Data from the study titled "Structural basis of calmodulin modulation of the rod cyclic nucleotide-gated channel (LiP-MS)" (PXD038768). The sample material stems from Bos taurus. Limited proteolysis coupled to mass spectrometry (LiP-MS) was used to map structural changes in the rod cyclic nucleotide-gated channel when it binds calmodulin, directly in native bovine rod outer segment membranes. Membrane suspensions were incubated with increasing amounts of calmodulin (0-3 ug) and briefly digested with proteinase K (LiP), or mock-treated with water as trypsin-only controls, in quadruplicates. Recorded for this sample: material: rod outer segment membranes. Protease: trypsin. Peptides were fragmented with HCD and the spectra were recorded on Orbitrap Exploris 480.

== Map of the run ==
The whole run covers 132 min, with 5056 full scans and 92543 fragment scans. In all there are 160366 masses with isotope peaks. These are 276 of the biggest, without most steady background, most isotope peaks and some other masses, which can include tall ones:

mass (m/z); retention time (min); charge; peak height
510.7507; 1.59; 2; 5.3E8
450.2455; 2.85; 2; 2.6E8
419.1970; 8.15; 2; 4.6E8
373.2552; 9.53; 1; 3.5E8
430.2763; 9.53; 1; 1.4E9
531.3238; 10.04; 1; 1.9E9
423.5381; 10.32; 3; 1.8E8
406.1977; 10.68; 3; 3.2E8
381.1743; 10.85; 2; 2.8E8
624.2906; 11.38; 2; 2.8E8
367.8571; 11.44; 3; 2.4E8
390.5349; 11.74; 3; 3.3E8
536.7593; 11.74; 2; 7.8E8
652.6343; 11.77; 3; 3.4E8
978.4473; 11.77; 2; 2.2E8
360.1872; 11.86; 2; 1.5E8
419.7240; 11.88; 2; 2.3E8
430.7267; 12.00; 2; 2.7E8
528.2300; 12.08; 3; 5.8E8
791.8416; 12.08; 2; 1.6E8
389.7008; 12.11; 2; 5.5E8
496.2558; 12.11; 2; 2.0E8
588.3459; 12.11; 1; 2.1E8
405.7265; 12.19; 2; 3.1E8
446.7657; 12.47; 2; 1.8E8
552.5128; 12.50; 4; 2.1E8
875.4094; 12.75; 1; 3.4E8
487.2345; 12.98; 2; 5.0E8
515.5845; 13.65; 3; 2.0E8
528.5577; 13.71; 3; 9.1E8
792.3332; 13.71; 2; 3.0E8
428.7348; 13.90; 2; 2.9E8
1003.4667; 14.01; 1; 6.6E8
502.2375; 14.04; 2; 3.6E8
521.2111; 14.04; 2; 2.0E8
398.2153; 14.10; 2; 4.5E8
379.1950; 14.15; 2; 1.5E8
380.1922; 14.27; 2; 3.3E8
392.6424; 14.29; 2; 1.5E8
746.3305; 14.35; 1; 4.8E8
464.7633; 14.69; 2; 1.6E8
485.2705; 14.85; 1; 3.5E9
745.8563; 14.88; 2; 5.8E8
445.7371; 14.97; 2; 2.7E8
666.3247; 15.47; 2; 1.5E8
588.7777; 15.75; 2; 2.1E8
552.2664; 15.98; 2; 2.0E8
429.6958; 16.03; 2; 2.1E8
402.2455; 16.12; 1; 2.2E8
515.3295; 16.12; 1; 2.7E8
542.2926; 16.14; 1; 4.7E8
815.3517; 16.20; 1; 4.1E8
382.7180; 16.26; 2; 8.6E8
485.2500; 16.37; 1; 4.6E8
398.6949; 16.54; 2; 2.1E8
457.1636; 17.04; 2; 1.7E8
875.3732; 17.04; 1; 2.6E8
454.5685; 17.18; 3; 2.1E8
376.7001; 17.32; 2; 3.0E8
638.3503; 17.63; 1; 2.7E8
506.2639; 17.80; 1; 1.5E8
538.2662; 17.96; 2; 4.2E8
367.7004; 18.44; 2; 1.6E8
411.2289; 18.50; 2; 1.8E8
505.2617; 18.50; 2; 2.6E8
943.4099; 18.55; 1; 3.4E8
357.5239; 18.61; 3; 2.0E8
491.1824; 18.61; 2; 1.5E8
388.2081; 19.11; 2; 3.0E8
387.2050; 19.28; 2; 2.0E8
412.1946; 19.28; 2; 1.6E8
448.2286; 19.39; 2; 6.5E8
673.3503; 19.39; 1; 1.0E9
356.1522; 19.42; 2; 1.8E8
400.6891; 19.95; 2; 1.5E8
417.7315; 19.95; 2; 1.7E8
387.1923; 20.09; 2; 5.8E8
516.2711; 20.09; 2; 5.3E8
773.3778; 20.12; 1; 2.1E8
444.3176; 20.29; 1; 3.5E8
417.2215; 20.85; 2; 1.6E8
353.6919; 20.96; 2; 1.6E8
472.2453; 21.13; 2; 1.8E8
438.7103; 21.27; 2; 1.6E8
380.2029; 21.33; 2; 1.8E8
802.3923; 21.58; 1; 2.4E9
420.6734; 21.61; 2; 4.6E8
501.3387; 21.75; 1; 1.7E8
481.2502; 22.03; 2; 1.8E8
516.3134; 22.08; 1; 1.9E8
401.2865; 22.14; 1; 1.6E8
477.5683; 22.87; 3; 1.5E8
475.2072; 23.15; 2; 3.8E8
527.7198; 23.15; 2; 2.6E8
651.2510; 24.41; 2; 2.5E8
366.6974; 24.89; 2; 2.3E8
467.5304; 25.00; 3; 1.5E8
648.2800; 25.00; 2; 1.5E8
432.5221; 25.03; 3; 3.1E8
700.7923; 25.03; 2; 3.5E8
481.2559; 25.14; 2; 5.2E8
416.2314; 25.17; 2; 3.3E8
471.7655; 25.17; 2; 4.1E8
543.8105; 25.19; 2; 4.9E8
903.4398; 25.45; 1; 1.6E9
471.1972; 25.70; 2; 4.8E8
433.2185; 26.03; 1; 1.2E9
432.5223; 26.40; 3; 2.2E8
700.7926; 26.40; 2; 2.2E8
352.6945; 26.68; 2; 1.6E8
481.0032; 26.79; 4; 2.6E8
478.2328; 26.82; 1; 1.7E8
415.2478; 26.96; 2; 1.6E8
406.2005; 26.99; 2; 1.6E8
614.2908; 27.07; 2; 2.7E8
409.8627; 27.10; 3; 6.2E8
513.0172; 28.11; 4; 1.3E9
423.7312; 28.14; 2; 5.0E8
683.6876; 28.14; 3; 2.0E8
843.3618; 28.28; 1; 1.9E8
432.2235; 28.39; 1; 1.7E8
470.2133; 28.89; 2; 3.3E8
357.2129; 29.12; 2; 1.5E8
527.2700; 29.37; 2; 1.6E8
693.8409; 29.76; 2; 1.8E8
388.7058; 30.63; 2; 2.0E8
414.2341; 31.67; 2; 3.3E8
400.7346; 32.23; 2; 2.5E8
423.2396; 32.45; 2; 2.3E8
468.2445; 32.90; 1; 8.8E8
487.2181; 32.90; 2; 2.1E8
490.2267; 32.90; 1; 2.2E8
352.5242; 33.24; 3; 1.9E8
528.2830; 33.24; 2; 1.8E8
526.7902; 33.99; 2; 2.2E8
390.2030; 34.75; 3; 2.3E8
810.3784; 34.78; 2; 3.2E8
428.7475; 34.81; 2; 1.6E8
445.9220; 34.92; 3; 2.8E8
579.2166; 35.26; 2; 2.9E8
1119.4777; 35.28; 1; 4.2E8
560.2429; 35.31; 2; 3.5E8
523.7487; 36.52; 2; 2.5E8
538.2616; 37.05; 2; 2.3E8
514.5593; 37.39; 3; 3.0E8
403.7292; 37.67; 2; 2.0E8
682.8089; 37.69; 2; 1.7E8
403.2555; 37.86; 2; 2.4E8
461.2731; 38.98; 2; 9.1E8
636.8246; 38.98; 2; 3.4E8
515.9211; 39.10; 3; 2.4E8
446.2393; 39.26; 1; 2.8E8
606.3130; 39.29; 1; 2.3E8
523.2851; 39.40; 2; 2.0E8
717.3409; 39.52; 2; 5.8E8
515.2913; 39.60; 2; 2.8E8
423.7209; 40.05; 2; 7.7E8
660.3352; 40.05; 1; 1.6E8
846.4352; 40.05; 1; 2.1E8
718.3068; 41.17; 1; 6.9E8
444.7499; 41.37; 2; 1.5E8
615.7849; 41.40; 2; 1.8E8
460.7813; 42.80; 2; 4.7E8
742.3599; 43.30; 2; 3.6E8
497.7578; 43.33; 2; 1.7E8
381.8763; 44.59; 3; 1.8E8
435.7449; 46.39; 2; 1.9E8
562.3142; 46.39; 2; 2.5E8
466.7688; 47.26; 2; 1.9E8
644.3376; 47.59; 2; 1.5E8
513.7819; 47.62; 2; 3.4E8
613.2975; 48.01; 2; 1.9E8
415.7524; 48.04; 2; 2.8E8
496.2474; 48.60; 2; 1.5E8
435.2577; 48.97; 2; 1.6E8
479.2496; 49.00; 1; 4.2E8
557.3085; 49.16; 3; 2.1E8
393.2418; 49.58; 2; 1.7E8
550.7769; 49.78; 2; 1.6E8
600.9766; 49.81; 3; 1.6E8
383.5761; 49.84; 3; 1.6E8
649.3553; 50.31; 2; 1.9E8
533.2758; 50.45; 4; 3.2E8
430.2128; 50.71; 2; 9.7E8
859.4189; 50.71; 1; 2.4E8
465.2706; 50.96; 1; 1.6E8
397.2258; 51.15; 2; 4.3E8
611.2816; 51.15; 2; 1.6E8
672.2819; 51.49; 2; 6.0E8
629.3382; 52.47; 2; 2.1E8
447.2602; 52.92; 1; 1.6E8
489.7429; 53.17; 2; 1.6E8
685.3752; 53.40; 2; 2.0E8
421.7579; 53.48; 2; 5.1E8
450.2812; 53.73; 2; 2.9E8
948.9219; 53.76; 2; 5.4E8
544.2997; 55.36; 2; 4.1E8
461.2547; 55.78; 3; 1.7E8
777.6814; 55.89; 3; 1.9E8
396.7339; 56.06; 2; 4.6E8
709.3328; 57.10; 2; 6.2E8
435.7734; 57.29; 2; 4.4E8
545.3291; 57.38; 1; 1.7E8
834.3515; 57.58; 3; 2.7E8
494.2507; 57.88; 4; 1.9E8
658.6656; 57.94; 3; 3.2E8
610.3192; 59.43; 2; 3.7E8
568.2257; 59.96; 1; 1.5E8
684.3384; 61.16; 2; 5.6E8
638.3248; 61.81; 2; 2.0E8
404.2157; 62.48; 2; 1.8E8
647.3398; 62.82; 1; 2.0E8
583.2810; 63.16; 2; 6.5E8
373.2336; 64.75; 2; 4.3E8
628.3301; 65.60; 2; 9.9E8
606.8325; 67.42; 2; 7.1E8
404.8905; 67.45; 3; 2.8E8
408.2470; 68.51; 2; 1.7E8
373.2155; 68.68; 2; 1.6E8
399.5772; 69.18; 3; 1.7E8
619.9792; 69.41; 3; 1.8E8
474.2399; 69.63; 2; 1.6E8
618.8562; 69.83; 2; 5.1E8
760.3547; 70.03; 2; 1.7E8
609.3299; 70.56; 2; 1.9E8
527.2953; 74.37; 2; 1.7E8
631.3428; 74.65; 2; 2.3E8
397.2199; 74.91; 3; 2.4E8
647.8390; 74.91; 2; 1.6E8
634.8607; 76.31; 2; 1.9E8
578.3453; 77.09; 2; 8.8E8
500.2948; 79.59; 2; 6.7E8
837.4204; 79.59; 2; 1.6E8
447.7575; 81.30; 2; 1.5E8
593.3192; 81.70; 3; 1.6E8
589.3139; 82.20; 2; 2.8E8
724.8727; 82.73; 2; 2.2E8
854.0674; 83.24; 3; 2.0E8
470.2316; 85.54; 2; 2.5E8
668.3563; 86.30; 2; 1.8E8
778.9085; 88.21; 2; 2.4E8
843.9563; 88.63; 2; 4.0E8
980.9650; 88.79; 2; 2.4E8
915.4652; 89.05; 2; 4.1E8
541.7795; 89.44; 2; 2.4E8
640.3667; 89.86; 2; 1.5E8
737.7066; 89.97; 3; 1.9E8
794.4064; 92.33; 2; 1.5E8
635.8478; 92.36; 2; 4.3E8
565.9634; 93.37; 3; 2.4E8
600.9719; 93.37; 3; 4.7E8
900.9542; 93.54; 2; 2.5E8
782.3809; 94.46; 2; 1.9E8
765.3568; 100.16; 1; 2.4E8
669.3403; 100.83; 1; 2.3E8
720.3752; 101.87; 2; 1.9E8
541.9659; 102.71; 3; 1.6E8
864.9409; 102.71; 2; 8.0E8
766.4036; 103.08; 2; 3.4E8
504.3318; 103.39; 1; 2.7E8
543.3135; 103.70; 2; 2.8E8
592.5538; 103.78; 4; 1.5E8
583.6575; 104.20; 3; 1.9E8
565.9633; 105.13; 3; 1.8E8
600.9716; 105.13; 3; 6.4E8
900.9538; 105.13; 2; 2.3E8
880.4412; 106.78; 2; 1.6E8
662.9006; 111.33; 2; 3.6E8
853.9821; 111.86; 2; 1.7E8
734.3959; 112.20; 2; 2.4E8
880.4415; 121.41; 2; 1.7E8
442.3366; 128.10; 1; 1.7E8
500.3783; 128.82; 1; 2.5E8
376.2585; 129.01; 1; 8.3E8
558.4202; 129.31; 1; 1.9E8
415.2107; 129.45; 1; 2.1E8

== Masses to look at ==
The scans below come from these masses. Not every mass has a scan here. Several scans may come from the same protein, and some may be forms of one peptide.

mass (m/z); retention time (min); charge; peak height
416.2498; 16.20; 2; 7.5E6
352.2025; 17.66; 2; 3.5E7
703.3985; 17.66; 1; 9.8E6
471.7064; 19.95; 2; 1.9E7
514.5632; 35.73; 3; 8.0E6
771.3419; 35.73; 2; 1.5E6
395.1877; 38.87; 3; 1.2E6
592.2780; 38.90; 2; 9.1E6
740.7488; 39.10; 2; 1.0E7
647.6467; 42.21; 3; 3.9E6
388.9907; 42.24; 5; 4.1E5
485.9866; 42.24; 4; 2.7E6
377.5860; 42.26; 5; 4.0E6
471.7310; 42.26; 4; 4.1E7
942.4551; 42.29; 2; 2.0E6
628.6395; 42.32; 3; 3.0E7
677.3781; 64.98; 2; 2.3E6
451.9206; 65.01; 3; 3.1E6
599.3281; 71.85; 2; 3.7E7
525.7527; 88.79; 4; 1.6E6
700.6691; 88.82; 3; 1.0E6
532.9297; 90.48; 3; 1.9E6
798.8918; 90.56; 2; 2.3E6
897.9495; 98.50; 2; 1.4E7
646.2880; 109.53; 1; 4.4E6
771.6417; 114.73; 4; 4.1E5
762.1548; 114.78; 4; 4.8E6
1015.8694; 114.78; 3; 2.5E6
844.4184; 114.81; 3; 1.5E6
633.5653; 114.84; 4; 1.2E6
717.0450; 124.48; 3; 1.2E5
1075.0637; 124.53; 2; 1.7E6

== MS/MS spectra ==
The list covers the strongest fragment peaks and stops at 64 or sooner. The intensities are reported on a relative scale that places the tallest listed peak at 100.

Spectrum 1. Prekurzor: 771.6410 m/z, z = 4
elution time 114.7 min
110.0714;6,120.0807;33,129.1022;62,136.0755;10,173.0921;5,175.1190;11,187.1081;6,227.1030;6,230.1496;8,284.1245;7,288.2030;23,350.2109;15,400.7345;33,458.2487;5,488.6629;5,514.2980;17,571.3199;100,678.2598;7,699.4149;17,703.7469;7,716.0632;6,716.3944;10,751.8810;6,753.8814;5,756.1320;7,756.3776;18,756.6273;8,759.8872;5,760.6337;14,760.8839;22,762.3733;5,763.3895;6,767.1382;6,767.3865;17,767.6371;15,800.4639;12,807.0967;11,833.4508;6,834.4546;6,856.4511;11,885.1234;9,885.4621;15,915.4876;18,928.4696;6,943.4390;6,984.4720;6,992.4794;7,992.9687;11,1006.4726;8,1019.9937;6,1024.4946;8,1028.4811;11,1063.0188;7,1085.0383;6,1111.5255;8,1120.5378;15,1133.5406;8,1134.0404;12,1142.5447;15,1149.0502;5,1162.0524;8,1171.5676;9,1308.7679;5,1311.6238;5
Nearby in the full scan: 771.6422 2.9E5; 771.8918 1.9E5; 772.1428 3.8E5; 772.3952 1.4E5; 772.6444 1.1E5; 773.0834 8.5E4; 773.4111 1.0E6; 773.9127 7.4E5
Labelled peaks: -
Candidate sequences: unknown

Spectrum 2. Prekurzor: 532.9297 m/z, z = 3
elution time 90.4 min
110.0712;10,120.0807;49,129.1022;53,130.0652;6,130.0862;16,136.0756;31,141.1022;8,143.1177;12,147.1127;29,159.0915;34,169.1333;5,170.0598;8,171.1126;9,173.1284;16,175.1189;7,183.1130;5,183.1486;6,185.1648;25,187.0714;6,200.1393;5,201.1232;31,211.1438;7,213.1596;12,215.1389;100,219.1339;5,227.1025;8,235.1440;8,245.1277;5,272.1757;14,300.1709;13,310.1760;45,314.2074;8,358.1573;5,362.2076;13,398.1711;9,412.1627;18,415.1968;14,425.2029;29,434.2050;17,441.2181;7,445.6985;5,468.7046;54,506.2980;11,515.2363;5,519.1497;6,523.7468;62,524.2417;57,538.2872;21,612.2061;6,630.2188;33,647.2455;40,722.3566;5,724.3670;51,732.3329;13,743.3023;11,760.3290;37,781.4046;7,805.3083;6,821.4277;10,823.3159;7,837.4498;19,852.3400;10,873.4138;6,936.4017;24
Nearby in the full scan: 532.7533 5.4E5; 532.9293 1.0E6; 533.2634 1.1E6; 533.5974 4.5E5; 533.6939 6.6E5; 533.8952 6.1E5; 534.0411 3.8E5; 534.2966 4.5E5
Labelled peaks:
  129.1022 y1-H2O
  130.0862 y1-NH3
  136.0756 imm(Y)
  147.1127 y1
  159.0915 imm(W)
  310.1760 y2
  415.1968 int. WLD
  425.2029 y3
  519.1497 int. C[Carbamidomethyl]DEN
  538.2872 y4
  630.2188 b5-NH3
  647.2455 b5
  724.3670 y5
  732.3329 a6
  743.3023 b6-NH3
  760.3290 b6
  837.4498 y6
  873.4138 b7
Candidate sequences:
- KC[Carbamidomethyl]DENILWLDYK	almost certain
Source protein: Pyruvate kinase (PKM2, Q3ZC87)

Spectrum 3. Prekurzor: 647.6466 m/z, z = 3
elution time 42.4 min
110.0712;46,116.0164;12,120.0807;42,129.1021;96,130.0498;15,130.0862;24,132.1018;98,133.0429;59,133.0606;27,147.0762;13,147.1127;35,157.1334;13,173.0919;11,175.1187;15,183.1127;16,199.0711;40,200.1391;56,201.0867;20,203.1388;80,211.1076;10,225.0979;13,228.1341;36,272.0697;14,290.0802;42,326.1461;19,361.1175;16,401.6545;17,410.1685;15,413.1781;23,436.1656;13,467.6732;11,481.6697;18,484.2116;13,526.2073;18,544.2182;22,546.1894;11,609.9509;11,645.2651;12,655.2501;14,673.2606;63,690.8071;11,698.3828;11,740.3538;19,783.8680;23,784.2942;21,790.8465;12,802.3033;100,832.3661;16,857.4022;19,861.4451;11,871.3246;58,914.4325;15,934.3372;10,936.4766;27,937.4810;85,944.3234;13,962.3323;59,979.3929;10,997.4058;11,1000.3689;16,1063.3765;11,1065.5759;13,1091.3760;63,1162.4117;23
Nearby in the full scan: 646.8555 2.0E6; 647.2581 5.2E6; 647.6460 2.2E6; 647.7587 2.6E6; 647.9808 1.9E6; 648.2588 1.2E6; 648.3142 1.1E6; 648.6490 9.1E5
Labelled peaks:
  110.0712 imm(H)
  120.0807 imm(F)
  129.1021 y1-H2O
  130.0862 y1-NH3
  147.1127 y1
  200.1391 a2
  211.1076 b2-NH3
  228.1341 b2
  609.9509 y15+++
  690.8071 b11++
  698.3828 y6
  740.3538 y12++
  783.8680 y13++
  790.8465 b13++
  832.3661 b14-H2O++
  857.4022 y14++
  861.4451 y7
Candidate sequences:
- LNFSHGTH[Carbamidomethyl]EYHAETIK	less likely
- LNFSH[Carbamidomethyl]GTHEYHAETIK	less likely
Same sequence; the site is what is uncertain.
Source protein: Pyruvate kinase (PKM2, Q3ZC87), if the peptide is right

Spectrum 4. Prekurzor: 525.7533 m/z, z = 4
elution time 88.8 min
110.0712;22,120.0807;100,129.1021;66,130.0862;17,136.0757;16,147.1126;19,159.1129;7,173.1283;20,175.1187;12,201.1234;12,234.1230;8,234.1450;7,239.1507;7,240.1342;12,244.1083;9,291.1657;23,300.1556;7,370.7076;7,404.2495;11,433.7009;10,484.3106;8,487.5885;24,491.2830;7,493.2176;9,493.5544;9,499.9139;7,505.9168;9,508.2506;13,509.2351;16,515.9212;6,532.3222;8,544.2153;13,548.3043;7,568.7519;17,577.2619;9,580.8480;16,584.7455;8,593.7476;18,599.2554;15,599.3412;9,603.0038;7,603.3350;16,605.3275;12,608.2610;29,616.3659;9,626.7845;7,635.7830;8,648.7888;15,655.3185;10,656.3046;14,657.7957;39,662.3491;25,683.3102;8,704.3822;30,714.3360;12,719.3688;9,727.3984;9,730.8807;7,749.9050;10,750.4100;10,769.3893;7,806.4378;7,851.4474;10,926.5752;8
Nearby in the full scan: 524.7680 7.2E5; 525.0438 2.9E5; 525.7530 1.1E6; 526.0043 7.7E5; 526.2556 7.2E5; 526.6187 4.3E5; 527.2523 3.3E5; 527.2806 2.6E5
Labelled peaks:
  120.0807 b2-H2O++
  129.1021 y1-H2O
  130.0862 y1-NH3
  147.1126 y1
  173.1283 int. VT-CO
  201.1234 int. VT
  234.1450 y2
  239.1507 b2-H2O
  240.1342 b2-NH3
  291.1657 y3
  404.2495 y4
  491.2830 y5
  493.2176 y10++
  508.2506 b5-H2O
  509.2351 b5-NH3
  548.3043 y6
  599.2554 y12-H2O++
  605.3275 y7
  608.2610 y12++
  648.7888 y13-H2O++
  655.3185 b6-H2O
  656.3046 b6-NH3
  657.7957 y13++
  714.3360 y14++
  719.3688 y8
  769.3893 b7-NH3
Candidate sequences:
- QKGPDFLVTEVENGGSLGSK + a calcium ion in place of two protons (+37.947 Da) (site open)	highly likely
Source protein: Pyruvate kinase (PKM2, Q3ZC87)

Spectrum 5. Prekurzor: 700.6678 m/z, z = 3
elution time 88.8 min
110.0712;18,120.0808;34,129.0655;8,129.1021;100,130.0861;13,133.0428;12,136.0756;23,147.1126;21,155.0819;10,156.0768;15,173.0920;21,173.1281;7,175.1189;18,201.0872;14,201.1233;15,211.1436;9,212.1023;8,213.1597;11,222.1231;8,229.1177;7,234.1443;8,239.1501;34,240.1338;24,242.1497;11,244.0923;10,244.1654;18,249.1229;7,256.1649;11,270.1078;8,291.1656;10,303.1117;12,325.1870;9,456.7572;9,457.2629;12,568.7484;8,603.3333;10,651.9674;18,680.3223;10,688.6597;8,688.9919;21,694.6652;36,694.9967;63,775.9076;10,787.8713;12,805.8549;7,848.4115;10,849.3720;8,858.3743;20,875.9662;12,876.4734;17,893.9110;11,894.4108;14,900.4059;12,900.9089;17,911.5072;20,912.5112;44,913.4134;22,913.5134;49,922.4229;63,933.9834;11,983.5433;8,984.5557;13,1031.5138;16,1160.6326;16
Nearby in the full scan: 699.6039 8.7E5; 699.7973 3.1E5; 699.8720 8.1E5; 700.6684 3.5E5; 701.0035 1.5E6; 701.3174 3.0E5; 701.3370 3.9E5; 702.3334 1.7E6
Labelled peaks:
  120.0808 b2-H2O++
  129.1021 y1-H2O
  130.0861 y1-NH3
  147.1126 y1
  234.1443 y2
  239.1501 b2-H2O
  240.1338 b2-NH3
  270.1078 int. GPD
  291.1656 y3
  568.7484 b10-NH3++
  694.6652 p-H2O+++
  694.9967 p-NH3+++
  787.8713 y15++
  848.4115 y9
  893.9110 y17++
  894.4108 y17++ isotope
  913.4134 y18-H2O++
  922.4229 y18++
Candidate sequences:
- QKGPDFLVTEVENGGSLGSK with a calcium ion in place of two protons (+37.947 Da); the site is not settled	about even
Source protein: Pyruvate kinase (PKM2, Q3ZC87), if the peptide is right

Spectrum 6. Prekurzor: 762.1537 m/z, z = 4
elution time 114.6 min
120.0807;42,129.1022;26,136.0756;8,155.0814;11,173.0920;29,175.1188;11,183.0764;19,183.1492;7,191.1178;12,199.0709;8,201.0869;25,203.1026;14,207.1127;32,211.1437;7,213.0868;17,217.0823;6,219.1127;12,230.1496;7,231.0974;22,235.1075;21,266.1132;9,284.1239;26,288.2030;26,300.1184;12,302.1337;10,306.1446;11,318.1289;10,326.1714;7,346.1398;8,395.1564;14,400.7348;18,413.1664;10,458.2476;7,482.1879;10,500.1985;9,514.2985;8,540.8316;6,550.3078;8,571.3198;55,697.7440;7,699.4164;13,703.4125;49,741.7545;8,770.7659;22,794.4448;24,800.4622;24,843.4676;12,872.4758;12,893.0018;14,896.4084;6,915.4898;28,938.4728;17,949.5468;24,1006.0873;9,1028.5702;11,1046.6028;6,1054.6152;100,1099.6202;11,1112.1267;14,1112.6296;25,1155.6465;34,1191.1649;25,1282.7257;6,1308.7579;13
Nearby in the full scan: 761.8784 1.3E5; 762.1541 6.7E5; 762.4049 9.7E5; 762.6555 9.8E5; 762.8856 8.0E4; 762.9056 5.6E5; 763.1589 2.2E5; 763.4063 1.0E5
Labelled peaks:
  120.0807 imm(F)
  136.0756 imm(Y)
  155.0814 int. GP
  173.0920 a2
  175.1188 y1
  183.0764 b2-H2O
  183.1492 int. PI-CO
  191.1178 int. FA-CO
  199.0709 int. ES-H2O
  201.0869 b2
  203.1026 int. TE-CO
  207.1127 int. SF-CO
  211.1437 int. PI
  213.0868 int. DP
  217.0823 int. ES
  219.1127 int. FA
  230.1496 int. TK
  231.0974 int. TE
  235.1075 int. SF
  284.1239 b3-H2O
  288.2030 y2
  300.1184 int. SDP
  302.1337 b3
  306.1446 int. SFA
  318.1289 int. TES
  326.1714 int. DPI
  400.7348 y7++
  413.1664 b4-H2O
  458.2476 y8++
  500.1985 b5-H2O
  514.2985 y4
  550.3078 y10++
  571.3198 y5
  699.4164 y6
  703.4125 y19+++
  741.7545 y20+++
  770.7659 y21+++
  794.4448 y22+++
  800.4622 y7
  843.4676 y23+++
  872.4758 y24+++
  893.0018 y16++
  915.4898 y8
  949.5468 y17++
  1006.0873 y18++
  1028.5702 y9
  1054.6152 y19++
  1099.6202 y10
  1112.1267 y20++
  1112.6296 y20++ isotope
  1155.6465 y21++
  1191.1649 y22++
Candidate sequences:
- EATESFASDPILYRPVAVALDTKGPEIR	almost certain
Source protein: Pyruvate kinase (PKM2, Q3ZC87)

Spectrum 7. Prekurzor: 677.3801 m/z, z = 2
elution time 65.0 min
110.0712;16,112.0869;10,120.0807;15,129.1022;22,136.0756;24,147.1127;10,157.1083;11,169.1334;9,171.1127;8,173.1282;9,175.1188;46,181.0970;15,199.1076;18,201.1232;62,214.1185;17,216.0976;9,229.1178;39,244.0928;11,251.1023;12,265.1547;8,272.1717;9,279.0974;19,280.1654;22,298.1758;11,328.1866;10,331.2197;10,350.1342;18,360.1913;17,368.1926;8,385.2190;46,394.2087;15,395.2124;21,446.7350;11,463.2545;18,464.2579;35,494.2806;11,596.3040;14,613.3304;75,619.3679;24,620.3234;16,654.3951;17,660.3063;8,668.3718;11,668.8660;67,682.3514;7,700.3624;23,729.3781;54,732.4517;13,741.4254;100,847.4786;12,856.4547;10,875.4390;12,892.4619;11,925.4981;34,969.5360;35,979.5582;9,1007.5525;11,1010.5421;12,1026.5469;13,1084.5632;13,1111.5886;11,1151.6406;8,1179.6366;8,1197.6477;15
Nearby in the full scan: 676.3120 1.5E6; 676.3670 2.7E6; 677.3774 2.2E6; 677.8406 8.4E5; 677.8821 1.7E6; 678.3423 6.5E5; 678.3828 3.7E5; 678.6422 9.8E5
Labelled peaks:
  112.0869 imm(R-NH3)
  157.1083 y1-H2O
  175.1188 y1
  368.1926 b3-NH3
  385.2190 b3
  596.3040 b5-NH3
  613.3304 b5
  654.3951 y6
  668.3718 p-H2O++
  668.8660 p-NH3++
  682.3514 b6-H2O
  700.3624 b6
  741.4254 y7
  856.4547 y8
  969.5360 y9
  979.5582 a9
  1007.5525 b9
  1084.5632 y10
  1151.6406 a11
  1179.6366 b11
  1197.6477 y11
Candidate sequences:
- RLDIDSPPITAR	almost certain
Source protein: Pyruvate kinase (PKM2, Q3ZC87)

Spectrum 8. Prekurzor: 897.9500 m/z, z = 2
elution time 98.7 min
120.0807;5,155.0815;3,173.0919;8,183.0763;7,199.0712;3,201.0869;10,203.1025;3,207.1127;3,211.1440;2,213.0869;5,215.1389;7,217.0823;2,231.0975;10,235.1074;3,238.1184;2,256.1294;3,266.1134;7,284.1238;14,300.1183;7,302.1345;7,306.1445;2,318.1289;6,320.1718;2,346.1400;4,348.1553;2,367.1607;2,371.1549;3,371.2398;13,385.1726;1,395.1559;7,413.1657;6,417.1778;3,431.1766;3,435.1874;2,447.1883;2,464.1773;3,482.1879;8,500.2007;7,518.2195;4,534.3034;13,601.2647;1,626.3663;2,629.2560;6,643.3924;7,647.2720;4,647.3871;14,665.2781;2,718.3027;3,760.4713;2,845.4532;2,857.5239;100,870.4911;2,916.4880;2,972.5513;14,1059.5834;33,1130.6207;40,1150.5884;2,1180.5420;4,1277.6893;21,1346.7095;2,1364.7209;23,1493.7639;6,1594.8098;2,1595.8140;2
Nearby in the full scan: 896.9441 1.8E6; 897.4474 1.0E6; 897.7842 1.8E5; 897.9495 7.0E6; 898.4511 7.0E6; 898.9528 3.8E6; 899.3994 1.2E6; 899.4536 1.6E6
Labelled peaks:
  120.0807 imm(F)
  173.0919 a2
  183.0763 b2-H2O
  199.0712 int. ES-H2O
  201.0869 b2
  203.1025 int. TE-CO
  207.1127 int. SF-CO
  211.1440 int. PI
  213.0869 int. DP
  215.1389 y2
  217.0823 int. ES
  231.0975 int. TE
  235.1074 int. SF
  284.1238 b3-H2O
  300.1183 int. SDP
  302.1345 b3
  306.1445 int. SFA
  318.1289 int. TES
  320.1718 int. YR
  371.1549 int. ASDP
  371.2398 y3
  413.1657 b4-H2O
  431.1766 b4
  435.1874 int. ESFA
  500.2007 b5-H2O
  534.3034 y4
  643.3924 int. PILYR
  647.2720 b6-H2O
  647.3871 y5
  665.2781 b6
  718.3027 b7-H2O
  760.4713 y6
  857.5239 y7
  972.5513 y8
  1059.5834 y9
  1130.6207 y10
  1277.6893 y11
  1346.7095 y12-H2O
  1364.7209 y12
  1493.7639 y13
  1594.8098 y14
  1595.8140 y14 isotope
Candidate sequences:
- EATESFASDPILYRPV	almost certain
Source protein: Pyruvate kinase (PKM2, Q3ZC87)

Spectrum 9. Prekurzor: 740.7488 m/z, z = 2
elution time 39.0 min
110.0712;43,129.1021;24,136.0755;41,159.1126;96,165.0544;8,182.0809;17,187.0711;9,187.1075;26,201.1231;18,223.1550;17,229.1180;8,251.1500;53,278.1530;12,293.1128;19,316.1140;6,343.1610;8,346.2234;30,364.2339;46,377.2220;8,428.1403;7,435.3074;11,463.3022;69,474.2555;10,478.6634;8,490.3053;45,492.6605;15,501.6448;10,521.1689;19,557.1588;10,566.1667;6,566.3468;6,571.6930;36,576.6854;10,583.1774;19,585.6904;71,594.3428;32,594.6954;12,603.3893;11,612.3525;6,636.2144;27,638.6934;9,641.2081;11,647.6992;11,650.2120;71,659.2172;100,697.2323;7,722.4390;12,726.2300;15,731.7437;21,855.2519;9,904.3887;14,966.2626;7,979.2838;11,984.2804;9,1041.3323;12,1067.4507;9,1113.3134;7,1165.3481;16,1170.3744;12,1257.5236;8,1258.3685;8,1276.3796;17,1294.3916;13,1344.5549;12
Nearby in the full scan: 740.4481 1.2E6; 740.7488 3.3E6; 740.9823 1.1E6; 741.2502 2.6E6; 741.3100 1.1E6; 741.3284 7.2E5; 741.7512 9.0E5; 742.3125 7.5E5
Labelled peaks: -
Candidate sequences: unidentified

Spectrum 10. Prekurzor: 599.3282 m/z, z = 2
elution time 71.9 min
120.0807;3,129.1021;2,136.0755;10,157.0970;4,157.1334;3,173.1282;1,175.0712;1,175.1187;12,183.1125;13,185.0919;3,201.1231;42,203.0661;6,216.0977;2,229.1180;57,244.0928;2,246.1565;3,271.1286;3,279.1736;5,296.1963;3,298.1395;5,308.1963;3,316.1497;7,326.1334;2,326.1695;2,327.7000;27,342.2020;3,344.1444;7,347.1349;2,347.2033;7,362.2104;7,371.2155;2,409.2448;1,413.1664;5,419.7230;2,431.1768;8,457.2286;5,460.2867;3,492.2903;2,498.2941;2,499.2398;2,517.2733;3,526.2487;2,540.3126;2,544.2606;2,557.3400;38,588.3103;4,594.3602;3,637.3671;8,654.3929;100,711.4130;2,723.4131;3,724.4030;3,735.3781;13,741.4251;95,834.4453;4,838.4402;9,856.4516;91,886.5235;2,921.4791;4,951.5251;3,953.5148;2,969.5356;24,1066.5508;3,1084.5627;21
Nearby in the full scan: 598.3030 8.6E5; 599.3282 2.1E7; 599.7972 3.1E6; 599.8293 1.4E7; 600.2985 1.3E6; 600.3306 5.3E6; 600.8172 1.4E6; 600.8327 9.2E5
Against scan 7, this peptide measures about 156.10 Da lighter. Recurring here: that scan's y1, y6, y7, y8, y9 and y10. Shifted by that mass: scan 7's b3 to 229.1180 (b2 here), b5 to 457.2286 (b4 here), b6 to 544.2606 (b5 here).
Labelled peaks:
  157.0970 int. SP-CO
  175.0712 int. DS-CO
  175.1187 y1
  185.0919 int. SP
  201.1231 a2
  203.0661 int. DS
  229.1180 b2
  246.1565 y2
  279.1736 y5++
  298.1395 int. IDS-H2O
  308.1963 int. PPI
  316.1497 int. IDS
  327.7000 y6++
  342.2020 b3
  344.1444 int. DID
  347.2033 y3
  362.2104 y7-H2O++
  371.2155 y7++
  409.2448 int. PPIT
  419.7230 y8-H2O++
  431.1768 int. DIDS
  457.2286 b4
  460.2867 y4
  526.2487 b5-H2O
  540.3126 y5-NH3
  544.2606 b5
  557.3400 y5
  637.3671 y6-NH3
  654.3929 y6
  723.4131 y7-H2O
  724.4030 y7-NH3
  741.4251 y7
  838.4402 y8-H2O
  856.4516 y8
  951.5251 y9-H2O
  969.5356 y9
  1066.5508 y10-H2O
  1084.5627 y10
Candidate sequences:
- LDIDSPPITAR	almost certain
Source protein: Pyruvate kinase (PKM2, Q3ZC87)

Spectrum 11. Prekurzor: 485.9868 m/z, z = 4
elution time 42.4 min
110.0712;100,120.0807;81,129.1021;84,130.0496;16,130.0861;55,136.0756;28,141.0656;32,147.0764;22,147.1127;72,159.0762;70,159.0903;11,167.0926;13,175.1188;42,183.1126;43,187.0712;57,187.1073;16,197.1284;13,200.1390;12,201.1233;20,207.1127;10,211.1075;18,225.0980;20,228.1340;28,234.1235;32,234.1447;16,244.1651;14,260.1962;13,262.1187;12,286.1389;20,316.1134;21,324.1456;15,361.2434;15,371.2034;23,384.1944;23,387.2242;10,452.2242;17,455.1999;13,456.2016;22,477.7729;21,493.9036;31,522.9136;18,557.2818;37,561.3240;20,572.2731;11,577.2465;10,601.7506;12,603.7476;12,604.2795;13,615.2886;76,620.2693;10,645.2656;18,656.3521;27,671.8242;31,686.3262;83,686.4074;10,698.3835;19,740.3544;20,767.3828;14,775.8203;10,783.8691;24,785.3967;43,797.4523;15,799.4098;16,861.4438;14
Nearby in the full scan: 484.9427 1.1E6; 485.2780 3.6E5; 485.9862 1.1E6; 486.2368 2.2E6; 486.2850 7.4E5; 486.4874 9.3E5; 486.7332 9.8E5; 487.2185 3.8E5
Labelled peaks:
  110.0712 imm(H)
  120.0807 imm(F)
  129.1021 y1-H2O
  130.0861 y1-NH3
  136.0756 imm(Y)
  147.1127 y1
  200.1390 a2
  211.1075 b2-NH3
  228.1340 b2
  260.1962 y2
  361.2434 y3
  493.9036 y12+++
  522.9136 y13+++
  561.3240 y5
  671.8242 y11++
  698.3835 y6
  740.3544 y12++
  783.8691 y13++
  861.4438 y7
Candidate sequences:
- LNFSHGTH[Carbamidomethyl]EYHAETIK	about even
- LNFSHGTHE[Carbamidomethyl]YHAETIK	less likely
Same sequence; the site is what is uncertain.
Source protein: Pyruvate kinase (PKM2, Q3ZC87), if the peptide is right

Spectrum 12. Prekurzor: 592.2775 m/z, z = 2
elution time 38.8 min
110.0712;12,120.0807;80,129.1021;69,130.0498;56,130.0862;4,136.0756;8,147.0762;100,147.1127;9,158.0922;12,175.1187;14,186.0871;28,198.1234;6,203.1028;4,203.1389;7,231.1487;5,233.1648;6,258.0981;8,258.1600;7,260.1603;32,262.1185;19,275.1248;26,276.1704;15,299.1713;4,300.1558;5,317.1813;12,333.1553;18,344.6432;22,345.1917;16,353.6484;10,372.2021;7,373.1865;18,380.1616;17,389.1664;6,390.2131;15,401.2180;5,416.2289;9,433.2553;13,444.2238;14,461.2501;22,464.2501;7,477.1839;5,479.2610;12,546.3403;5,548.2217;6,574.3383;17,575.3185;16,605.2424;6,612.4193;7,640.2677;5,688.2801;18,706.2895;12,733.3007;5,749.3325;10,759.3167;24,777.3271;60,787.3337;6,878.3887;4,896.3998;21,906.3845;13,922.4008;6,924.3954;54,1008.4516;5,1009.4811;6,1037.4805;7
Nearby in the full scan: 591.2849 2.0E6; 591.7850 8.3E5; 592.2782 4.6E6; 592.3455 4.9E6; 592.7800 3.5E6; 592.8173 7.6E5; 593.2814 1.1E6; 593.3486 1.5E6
Labelled peaks:
  110.0712 imm(H)
  120.0807 imm(F)
  130.0498 y1-NH3
  147.0762 y1
  260.1603 y2
  275.1248 b2
  344.6432 b7-H2O++
  353.6484 b7++
  380.1616 b8-H2O++
  389.1664 b8++
  477.1839 b4
  548.2217 b5
  605.2424 b6
  688.2801 b7-H2O
  706.2895 b7
  749.3325 a8
  759.3167 b8-H2O
  777.3271 b8
  896.3998 a9
  906.3845 b9-H2O
  924.3954 b9
  1009.4811 a10
  1037.4805 b10
Candidate sequences:
- HHSDAGTAFIQ	almost certain
Source protein: Pyruvate kinase (PKM2, Q3ZC87)

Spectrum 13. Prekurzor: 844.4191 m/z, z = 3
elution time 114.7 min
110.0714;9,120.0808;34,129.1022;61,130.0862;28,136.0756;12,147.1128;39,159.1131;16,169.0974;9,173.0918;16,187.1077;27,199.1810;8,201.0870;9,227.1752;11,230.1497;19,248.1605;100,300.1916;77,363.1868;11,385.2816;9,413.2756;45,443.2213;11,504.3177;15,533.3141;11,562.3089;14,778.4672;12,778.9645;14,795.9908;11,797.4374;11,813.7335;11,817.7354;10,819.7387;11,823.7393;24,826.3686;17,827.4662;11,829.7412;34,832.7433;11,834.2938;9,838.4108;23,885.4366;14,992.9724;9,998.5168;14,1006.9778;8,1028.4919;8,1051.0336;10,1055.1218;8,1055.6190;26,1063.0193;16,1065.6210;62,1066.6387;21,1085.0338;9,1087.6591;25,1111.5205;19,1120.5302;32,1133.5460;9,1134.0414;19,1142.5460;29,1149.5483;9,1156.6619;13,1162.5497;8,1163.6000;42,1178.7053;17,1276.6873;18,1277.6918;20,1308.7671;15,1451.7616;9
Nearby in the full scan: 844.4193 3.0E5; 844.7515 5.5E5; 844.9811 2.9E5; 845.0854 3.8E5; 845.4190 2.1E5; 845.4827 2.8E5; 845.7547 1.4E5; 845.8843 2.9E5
Labelled peaks:
  120.0808 imm(F)
  129.1022 y1-H2O
  130.0862 y1-NH3
  136.0756 imm(Y)
  147.1128 y1
  173.0918 a2
  201.0870 b2
  230.1497 y2-H2O
  248.1605 y2
  363.1868 y3
  778.4672 y14++
  778.9645 y14++ isotope
  838.4108 p-H2O+++
  992.9724 b18++
  998.5168 y18-H2O++
  1028.4919 b19++
  1051.0336 y19++
  1085.0338 b20++
  1133.5460 b21-H2O++
  1134.0414 b21-NH3++
  1142.5460 b21++
Candidate sequences:
- EATESFASDPILYRPVAVALDTK and a potassium ion in place of a proton (+37.956 Da), position not fixed by the fragments	about even
Source protein: Pyruvate kinase (PKM2, Q3ZC87), if the peptide is right

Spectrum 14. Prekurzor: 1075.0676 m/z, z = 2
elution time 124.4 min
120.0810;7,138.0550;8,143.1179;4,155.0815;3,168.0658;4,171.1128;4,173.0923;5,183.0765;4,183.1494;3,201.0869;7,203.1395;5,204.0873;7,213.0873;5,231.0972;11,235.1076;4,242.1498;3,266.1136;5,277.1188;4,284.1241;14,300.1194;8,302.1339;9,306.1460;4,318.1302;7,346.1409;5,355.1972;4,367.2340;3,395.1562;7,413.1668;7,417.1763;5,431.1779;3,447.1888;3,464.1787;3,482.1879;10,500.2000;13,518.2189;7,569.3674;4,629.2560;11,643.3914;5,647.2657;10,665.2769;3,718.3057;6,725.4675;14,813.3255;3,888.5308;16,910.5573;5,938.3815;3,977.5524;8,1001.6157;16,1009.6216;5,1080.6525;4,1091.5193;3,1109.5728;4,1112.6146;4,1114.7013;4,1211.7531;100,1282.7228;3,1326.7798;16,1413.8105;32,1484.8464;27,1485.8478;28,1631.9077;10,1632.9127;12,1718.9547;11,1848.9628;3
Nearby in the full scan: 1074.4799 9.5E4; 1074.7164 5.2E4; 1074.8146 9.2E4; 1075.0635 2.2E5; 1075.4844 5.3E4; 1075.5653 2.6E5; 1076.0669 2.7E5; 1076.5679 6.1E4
Against scan 8, the neutral mass is about 354.24 Da heavier. The peaks in common include scan 8's b2, b3, b4 and b6. Shifted by that mass: that scan's y2 to 569.3674 (y6 here), y3 to 725.4675 (y7 here), y4 to 888.5308 (y8 here), y5 to 1001.6157 (y9 here), y6 to 1114.7013 (y10 here).
Labelled peaks:
  120.0810 imm(F)
  143.1179 int. VA-CO
  171.1128 int. VA
  173.0923 a2
  183.0765 b2-H2O
  201.0869 b2
  203.1395 y2
  213.0873 int. DP
  231.0972 int. TE
  235.1076 int. SF
  242.1498 int. AVA
  284.1241 b3-H2O
  300.1194 int. SDP
  302.1339 b3
  306.1460 int. SFA
  318.1302 int. TES
  367.2340 int. PVAV
  413.1668 b4-H2O
  431.1779 b4
  500.2000 b5-H2O
  569.3674 y6
  643.3914 int. PILYR
  647.2657 b6-H2O
  665.2769 b6
  718.3057 b7-H2O
  725.4675 y7
  888.5308 y8
  938.3815 b9
  1001.6157 y9
  1114.7013 y10
  1211.7531 y11
  1326.7798 y12
  1413.8105 y13
  1484.8464 y14
  1485.8478 y14 isotope
  1631.9077 y15
  1632.9127 y15 isotope
  1718.9547 y16
Candidate sequences:
- EATESFASDPILYRPVAVAL	almost certain
Source protein: Pyruvate kinase (PKM2, Q3ZC87)

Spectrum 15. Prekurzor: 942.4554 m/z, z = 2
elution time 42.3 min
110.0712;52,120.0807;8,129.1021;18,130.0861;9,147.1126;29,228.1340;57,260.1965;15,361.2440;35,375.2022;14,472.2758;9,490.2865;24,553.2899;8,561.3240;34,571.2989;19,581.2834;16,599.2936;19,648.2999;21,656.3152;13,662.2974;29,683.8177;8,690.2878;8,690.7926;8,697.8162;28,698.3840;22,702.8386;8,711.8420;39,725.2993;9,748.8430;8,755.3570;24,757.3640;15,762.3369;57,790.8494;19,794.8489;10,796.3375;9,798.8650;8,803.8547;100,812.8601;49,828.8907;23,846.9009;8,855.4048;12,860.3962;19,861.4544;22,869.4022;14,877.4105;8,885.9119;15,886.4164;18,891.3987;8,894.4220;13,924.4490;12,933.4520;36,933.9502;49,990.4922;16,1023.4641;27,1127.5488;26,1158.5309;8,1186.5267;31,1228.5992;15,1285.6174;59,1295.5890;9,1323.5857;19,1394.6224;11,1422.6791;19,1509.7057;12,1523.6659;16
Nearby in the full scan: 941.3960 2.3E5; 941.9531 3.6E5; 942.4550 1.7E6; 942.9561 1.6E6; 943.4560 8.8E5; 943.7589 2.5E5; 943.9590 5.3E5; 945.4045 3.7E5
Labelled peaks:
  110.0712 imm(H)
  120.0807 imm(F)
  129.1021 y1-H2O
  130.0861 y1-NH3
  147.1126 y1
  228.1340 b2
  260.1965 y2
  361.2440 y3
  375.2022 b3
  472.2758 y4-H2O
  490.2865 y4
  561.3240 y5
  571.2989 a5
  581.2834 b5-H2O
  599.2936 b5
  656.3152 b6
  662.2974 b11++
  697.8162 b12++
  698.3840 y6
  702.8386 y12-H2O++
  711.8420 y12++
  755.3570 y13++
  757.3640 b7
  762.3369 b13++
  803.8547 b14-H2O++
  812.8601 b14++
  828.8907 y14++
  860.3962 b15-H2O++
  861.4544 y7
  869.4022 b15++
  885.9119 y15++
  886.4164 y15++ isotope
  894.4220 b8
  933.4520 p-H2O++
  933.9502 p-NH3++
  990.4922 y8
  1023.4641 b9
  1127.5488 y9
  1158.5309 a10
  1186.5267 b10
  1228.5992 y10
  1285.6174 y11
  1295.5890 a11
  1323.5857 b11
  1394.6224 b12
  1422.6791 y12
  1509.7057 y13
  1523.6659 b13
Candidate sequences:
- LNFSHGTHEYHAETIK	almost certain
Source protein: Pyruvate kinase (PKM2, Q3ZC87)

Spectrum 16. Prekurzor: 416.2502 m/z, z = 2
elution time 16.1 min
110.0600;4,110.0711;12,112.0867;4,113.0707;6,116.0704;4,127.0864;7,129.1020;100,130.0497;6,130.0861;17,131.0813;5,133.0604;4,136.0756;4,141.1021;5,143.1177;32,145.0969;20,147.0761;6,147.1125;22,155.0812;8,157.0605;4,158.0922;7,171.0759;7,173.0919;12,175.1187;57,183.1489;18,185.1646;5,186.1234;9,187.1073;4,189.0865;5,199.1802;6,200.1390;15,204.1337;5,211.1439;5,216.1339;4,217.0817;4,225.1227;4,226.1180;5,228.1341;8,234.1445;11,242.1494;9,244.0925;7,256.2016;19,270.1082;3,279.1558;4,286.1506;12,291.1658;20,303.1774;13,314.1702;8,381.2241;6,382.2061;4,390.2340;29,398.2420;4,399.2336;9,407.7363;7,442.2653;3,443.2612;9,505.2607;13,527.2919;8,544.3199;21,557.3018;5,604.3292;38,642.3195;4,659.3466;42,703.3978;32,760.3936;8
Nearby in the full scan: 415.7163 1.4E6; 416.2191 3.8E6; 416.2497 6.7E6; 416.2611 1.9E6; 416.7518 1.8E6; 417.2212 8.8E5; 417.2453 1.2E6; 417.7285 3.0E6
Labelled peaks:
  129.1020 y1-H2O
  130.0861 y1-NH3
  147.1125 y1
  187.1073 y4-NH3++
  211.1439 b2-NH3
  216.1339 y2-H2O
  234.1445 y2
  291.1658 y3
  314.1702 int. VVD
  390.2340 y4
  407.7363 p-NH3++
  442.2653 b4
  505.2607 y5
  604.3292 y6
  703.3978 y7
Candidate sequences:
- KVVDVGSK	almost certain
Source protein: Pyruvate kinase (PKM2, Q3ZC87)

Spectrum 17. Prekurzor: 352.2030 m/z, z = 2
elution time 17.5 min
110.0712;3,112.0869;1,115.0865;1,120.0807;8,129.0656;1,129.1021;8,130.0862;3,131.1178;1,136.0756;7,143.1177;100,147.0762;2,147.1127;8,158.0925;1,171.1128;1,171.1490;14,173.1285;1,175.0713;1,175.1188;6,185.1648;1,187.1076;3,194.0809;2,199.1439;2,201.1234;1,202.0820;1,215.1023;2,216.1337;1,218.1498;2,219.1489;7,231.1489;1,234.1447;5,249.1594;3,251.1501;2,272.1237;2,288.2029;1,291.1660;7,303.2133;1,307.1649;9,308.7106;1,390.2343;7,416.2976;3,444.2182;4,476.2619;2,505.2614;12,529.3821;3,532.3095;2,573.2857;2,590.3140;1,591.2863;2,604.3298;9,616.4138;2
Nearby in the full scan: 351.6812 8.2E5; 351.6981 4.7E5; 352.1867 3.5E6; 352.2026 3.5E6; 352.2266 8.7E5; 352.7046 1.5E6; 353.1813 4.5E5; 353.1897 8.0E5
Against scan 16, this peptide measures about 128.09 Da lighter. Shared peaks include that scan's y1, y2, y3, y4, y5 and y6.
Labelled peaks:
  129.1021 y1-H2O
  130.0862 y1-NH3
  147.1127 y1
  171.1490 a2
  187.1076 y4-NH3++
  199.1439 b2
  216.1337 y2-H2O
  234.1447 y2
  272.1237 int. DVG
  291.1660 y3
  390.2343 y4
  505.2614 y5
  604.3298 y6
Candidate sequences:
- VVDVGSK	almost certain
Source protein: Pyruvate kinase (PKM2, Q3ZC87)

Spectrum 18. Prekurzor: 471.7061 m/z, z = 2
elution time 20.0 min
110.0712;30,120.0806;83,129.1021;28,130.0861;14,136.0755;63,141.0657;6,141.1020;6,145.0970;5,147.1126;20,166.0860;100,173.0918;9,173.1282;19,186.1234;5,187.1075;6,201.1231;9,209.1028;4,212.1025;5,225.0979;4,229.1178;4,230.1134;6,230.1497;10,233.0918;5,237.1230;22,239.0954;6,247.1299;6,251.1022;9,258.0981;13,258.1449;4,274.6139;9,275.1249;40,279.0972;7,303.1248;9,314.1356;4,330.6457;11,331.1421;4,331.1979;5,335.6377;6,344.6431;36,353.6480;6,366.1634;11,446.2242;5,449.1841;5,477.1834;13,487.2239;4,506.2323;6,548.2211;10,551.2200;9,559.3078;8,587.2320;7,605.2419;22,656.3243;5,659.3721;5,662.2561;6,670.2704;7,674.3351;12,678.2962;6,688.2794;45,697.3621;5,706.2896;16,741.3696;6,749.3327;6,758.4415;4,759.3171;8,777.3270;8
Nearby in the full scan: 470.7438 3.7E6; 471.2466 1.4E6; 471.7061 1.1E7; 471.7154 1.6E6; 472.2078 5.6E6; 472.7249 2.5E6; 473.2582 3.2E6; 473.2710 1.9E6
Compared with scan 12, this peptide measures about 241.14 Da lighter. Recurring here: that scan's b2, b4, b5, b6, b7, b7++ and b8.
Labelled peaks:
  110.0712 imm(H)
  120.0806 imm(F)
  145.0970 int. TA-CO
  166.0860 y1
  173.0918 int. TA
  212.1025 int. AGT-H2O
  225.0979 int. HS
  230.1134 int. AGT
  237.1230 y2
  239.0954 b4++
  247.1299 a2
  274.6139 b5++
  275.1249 b2
  303.1248 b6++
  344.6431 b7-H2O++
  353.6480 b7++
  477.1834 b4
  548.2211 b5
  587.2320 b6-H2O
  605.2419 b6
  678.2962 a7
  688.2794 b7-H2O
  706.2896 b7
  749.3327 a8
  759.3171 b8-H2O
  777.3270 b8
Candidate sequences:
- HHSDAGTAF	almost certain
Source protein: Pyruvate kinase (PKM2, Q3ZC87)

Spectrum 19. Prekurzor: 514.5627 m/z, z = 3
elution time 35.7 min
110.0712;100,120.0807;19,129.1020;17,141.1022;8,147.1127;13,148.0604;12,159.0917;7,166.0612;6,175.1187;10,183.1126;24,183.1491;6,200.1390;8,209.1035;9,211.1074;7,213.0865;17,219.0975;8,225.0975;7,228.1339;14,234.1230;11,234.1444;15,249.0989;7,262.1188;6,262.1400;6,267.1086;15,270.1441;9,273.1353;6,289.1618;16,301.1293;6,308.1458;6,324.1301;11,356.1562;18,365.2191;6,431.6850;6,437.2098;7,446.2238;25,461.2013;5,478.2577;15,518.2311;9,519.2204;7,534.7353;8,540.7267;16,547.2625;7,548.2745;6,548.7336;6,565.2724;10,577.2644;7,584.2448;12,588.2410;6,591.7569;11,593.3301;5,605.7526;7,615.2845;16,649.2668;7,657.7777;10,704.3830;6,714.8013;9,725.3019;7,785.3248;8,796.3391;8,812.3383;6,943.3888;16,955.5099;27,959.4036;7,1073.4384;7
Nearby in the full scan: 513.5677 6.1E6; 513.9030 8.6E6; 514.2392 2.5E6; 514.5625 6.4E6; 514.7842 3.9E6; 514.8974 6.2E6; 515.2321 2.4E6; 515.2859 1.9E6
Relative to scan 15, the neutral mass is about 342.23 Da lighter. The peaks in common include scan 15's b2. Shifted by that mass: that scan's y4 to 148.0604 (y1 here), y5 to 219.0975 (y2 here), y6 to 356.1562 (y3 here), y7 to 519.2204 (y4 here), y9 to 785.3248 (y6 here).
Labelled peaks:
  110.0712 imm(H)
  120.0807 imm(F)
  148.0604 y1
  200.1390 a2
  211.1074 b2-NH3
  219.0975 y2
  228.1339 b2
  356.1562 y3
  519.2204 y4
  540.7267 y9++
  584.2448 y10++
  657.7777 y11++
  714.8013 y12++
  785.3248 y6
  943.3888 y8
Candidate sequences:
- LNFSHGTHEYHAE	almost certain
Source protein: Pyruvate kinase (PKM2, Q3ZC87)

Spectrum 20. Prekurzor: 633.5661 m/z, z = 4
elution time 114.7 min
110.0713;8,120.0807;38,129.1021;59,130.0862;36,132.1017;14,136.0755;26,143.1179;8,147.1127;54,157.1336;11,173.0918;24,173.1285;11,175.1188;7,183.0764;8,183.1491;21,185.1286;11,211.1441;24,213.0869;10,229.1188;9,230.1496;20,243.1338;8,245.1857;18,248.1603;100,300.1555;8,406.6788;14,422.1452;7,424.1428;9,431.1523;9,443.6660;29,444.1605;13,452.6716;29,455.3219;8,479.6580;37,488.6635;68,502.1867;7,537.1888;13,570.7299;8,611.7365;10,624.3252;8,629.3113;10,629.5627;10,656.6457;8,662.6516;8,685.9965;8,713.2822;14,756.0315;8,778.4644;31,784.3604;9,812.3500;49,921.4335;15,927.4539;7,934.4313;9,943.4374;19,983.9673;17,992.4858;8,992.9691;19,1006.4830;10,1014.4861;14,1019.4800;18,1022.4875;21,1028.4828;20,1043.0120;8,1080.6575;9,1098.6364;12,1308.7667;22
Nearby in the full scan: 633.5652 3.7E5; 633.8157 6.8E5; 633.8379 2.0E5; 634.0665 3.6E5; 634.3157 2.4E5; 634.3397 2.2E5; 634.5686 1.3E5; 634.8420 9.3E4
Labelled peaks:
  120.0807 imm(F)
  129.1021 y1-H2O
  130.0862 y1-NH3
  136.0755 imm(Y)
  147.1127 y1
  173.0918 a2
  183.0764 b2-H2O
  230.1496 y2-H2O
  248.1603 y2
  300.1555 int. ALD
  629.3113 p-NH3++++
  629.5627 p-NH3++++ isotope
  778.4644 y14++
  934.4313 b17-H2O++
  943.4374 b17++
  983.9673 b18-H2O++
  992.9691 b18++
  1019.4800 b19-H2O++
  1028.4828 b19++
Candidate sequences:
- EATESFASDPILYRPVAVALDTK with a potassium ion in place of a proton (+37.956 Da) (unlocalised)	about even
Source protein: Pyruvate kinase (PKM2, Q3ZC87), if the peptide is right

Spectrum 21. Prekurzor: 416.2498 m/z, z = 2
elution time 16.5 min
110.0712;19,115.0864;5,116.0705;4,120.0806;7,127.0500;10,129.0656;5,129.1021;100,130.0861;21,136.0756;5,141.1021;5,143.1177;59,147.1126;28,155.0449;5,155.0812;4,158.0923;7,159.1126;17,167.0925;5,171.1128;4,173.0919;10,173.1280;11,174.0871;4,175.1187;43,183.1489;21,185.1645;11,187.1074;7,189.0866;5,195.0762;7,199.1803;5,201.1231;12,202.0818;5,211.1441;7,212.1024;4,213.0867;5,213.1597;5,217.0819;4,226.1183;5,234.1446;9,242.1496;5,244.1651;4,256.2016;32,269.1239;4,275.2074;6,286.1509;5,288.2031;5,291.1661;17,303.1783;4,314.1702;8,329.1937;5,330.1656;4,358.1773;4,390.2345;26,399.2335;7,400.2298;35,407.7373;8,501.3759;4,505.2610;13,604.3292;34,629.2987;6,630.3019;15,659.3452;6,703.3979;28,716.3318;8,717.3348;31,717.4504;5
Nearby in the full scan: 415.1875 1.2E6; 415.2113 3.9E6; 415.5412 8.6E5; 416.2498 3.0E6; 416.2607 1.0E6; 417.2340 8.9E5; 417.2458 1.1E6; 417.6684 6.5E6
The same precursor as scan 16 and at about the same time. Recurring here: scan 16's y1, y2, y3, y4, y5, y6 and y7.
Labelled peaks:
  129.1021 y1-H2O
  130.0861 y1-NH3
  147.1126 y1
  187.1074 y4-NH3++
  211.1441 b2-NH3
  234.1446 y2
  291.1661 y3
  314.1702 int. VVD
  390.2345 y4
  407.7373 p-NH3++
  505.2610 y5
  604.3292 y6
  703.3979 y7
Candidate sequences:
- KVVDVGSK	almost certain
Source protein: Pyruvate kinase (PKM2, Q3ZC87)

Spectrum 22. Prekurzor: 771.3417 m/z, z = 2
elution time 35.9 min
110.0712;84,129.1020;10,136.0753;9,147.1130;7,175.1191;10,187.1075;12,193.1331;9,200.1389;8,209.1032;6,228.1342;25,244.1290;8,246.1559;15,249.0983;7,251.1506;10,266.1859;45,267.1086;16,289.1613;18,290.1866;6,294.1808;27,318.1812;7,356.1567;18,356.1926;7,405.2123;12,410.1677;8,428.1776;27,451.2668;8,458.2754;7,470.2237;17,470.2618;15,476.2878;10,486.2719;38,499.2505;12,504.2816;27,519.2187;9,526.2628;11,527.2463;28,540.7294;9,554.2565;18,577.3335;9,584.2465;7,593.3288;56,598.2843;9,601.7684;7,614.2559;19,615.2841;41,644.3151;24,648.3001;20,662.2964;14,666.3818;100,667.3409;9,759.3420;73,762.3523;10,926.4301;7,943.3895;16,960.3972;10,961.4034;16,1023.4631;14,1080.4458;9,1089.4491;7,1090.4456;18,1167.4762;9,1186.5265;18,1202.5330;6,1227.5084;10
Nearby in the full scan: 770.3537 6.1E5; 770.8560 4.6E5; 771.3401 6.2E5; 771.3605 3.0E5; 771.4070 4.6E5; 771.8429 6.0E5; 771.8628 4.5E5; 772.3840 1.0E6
The same neutral mass as scan 19, in a different charge state and at about the same time. Shared peaks include scan 19's b2, y3, y4, y8, y9++ and y10++.
Labelled peaks:
  110.0712 imm(H)
  136.0753 imm(Y)
  200.1389 a2
  228.1342 b2
  356.1567 y3
  519.2187 y4
  540.7294 y9++
  584.2465 y10++
  662.2964 b11++
  943.3895 y8
  1023.4631 b9
  1080.4458 y9
  1167.4762 y10
  1186.5265 b10
Candidate sequences:
- LNFSHGTHEYHAE	almost certain
Source protein: Pyruvate kinase (PKM2, Q3ZC87)

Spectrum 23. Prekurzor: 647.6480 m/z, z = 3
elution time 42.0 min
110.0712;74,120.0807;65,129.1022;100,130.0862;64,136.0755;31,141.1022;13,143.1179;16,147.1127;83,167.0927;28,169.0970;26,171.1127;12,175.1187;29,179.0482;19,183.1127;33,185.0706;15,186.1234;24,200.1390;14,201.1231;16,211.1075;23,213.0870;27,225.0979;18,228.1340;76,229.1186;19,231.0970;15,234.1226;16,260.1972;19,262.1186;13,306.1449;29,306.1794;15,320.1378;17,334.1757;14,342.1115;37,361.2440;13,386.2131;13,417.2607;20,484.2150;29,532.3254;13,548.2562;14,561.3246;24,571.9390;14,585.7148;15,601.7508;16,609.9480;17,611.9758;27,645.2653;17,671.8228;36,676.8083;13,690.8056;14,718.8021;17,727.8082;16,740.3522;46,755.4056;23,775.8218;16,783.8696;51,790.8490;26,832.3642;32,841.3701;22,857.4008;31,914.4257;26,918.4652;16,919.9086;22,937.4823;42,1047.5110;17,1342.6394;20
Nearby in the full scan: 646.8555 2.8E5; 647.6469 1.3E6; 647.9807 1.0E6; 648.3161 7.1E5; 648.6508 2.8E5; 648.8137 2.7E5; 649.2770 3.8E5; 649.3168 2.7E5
Relative to scan 15, the neutral mass is about 57.03 Da heavier. The peaks in common include scan 15's b2, y1, y2, y3 and y5. Shifted by that mass, divided by the ion's charge: scan 15's b11++ to 690.8056, b13++ to 790.8490, b14++ to 841.3701, y6 to 755.4056, y7 to 918.4652.
Labelled peaks:
  110.0712 imm(H)
  120.0807 imm(F)
  129.1022 y1-H2O
  130.0862 y1-NH3
  136.0755 imm(Y)
  147.1127 y1
  200.1390 a2
  211.1075 b2-NH3
  213.0870 int. ET-H2O
  225.0979 int. SH
  228.1340 b2
  231.0970 int. ET
  234.1226 int. NF-CO
  260.1972 y2
  262.1186 int. NF
  361.2440 y3
  561.3246 y5
  571.9390 y14+++
  609.9480 y15+++
  671.8228 y11++
  690.8056 b11++
  740.3522 y12++
  755.4056 y6
  783.8696 y13++
  790.8490 b13++
  832.3642 b14-H2O++
  841.3701 b14++
  857.4008 y14++
  914.4257 y15++
  918.4652 y7
  1047.5110 y8
  1342.6394 y11
Candidate sequences:
- LNFSHGTHEYH[Carbamidomethyl]AETIK	highly likely
Source protein: Pyruvate kinase (PKM2, Q3ZC87)

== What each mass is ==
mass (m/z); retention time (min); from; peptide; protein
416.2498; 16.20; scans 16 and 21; KVVDVGSK; PKM2
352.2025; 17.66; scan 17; VVDVGSK; PKM2
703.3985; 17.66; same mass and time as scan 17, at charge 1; VVDVGSK; PKM2
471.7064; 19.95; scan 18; HHSDAGTAF; PKM2
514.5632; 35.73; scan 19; LNFSHGTHEYHAE; PKM2
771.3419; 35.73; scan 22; LNFSHGTHEYHAE; PKM2
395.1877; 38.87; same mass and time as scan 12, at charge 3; HHSDAGTAFIQ; PKM2
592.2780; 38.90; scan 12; HHSDAGTAFIQ; PKM2
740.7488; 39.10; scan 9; unknown; -
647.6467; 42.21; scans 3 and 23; LNFSHGTHEYH[Carbamidomethyl]AETIK; PKM2
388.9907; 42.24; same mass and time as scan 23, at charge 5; LNFSHGTHEYH[Carbamidomethyl]AETIK; PKM2
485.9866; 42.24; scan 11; LNFSHGTH[Carbamidomethyl]EYHAETIK (uncertain); PKM2, if the peptide is right
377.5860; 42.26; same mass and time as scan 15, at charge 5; LNFSHGTHEYHAETIK; PKM2
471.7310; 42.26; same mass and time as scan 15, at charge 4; LNFSHGTHEYHAETIK; PKM2
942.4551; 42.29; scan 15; LNFSHGTHEYHAETIK; PKM2
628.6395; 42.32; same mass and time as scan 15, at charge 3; LNFSHGTHEYHAETIK; PKM2
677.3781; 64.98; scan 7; RLDIDSPPITAR; PKM2
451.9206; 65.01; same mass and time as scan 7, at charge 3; RLDIDSPPITAR; PKM2
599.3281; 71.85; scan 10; LDIDSPPITAR; PKM2
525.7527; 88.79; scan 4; QKGPDFLVTEVENGGSLGSK + a calcium ion in place of two protons (+37.947 Da) (site open); PKM2
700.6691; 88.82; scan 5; QKGPDFLVTEVENGGSLGSK + a calcium ion in place of two protons (+37.947 Da) (site open) (only a guess); PKM2, if the peptide is right
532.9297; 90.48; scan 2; KC[Carbamidomethyl]DENILWLDYK; PKM2
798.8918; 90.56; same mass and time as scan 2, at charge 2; KC[Carbamidomethyl]DENILWLDYK; PKM2
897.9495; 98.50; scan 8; EATESFASDPILYRPV; PKM2
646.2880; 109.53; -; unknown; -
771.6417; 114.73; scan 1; unknown; -
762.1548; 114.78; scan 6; EATESFASDPILYRPVAVALDTKGPEIR; PKM2
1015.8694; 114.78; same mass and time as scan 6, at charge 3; EATESFASDPILYRPVAVALDTKGPEIR; PKM2
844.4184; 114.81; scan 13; EATESFASDPILYRPVAVALDTK and a potassium ion in place of a proton (+37.956 Da), position not fixed by the fragments (only a guess); PKM2, if the peptide is right
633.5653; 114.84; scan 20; EATESFASDPILYRPVAVALDTK + a potassium ion in place of a proton (+37.956 Da) (site open) (only a guess); PKM2, if the peptide is right
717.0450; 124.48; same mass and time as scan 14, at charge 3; EATESFASDPILYRPVAVAL; PKM2
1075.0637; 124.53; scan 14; EATESFASDPILYRPVAVAL; PKM2

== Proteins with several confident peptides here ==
- Scans 2, 4, 6, 7, 8, 10, 12, 14, 15, 16, 17, 18, 19, 21, 22 and 23: 13 peptides of Pyruvate kinase (PKM2, Q3ZC87). These scans cover residues 38-48, 66-77, 108-123, 127-154, 185-196, 200-207 and 221-240 of its 565 residues. Scans 3, 5, 11, 13 and 20 may belong here too.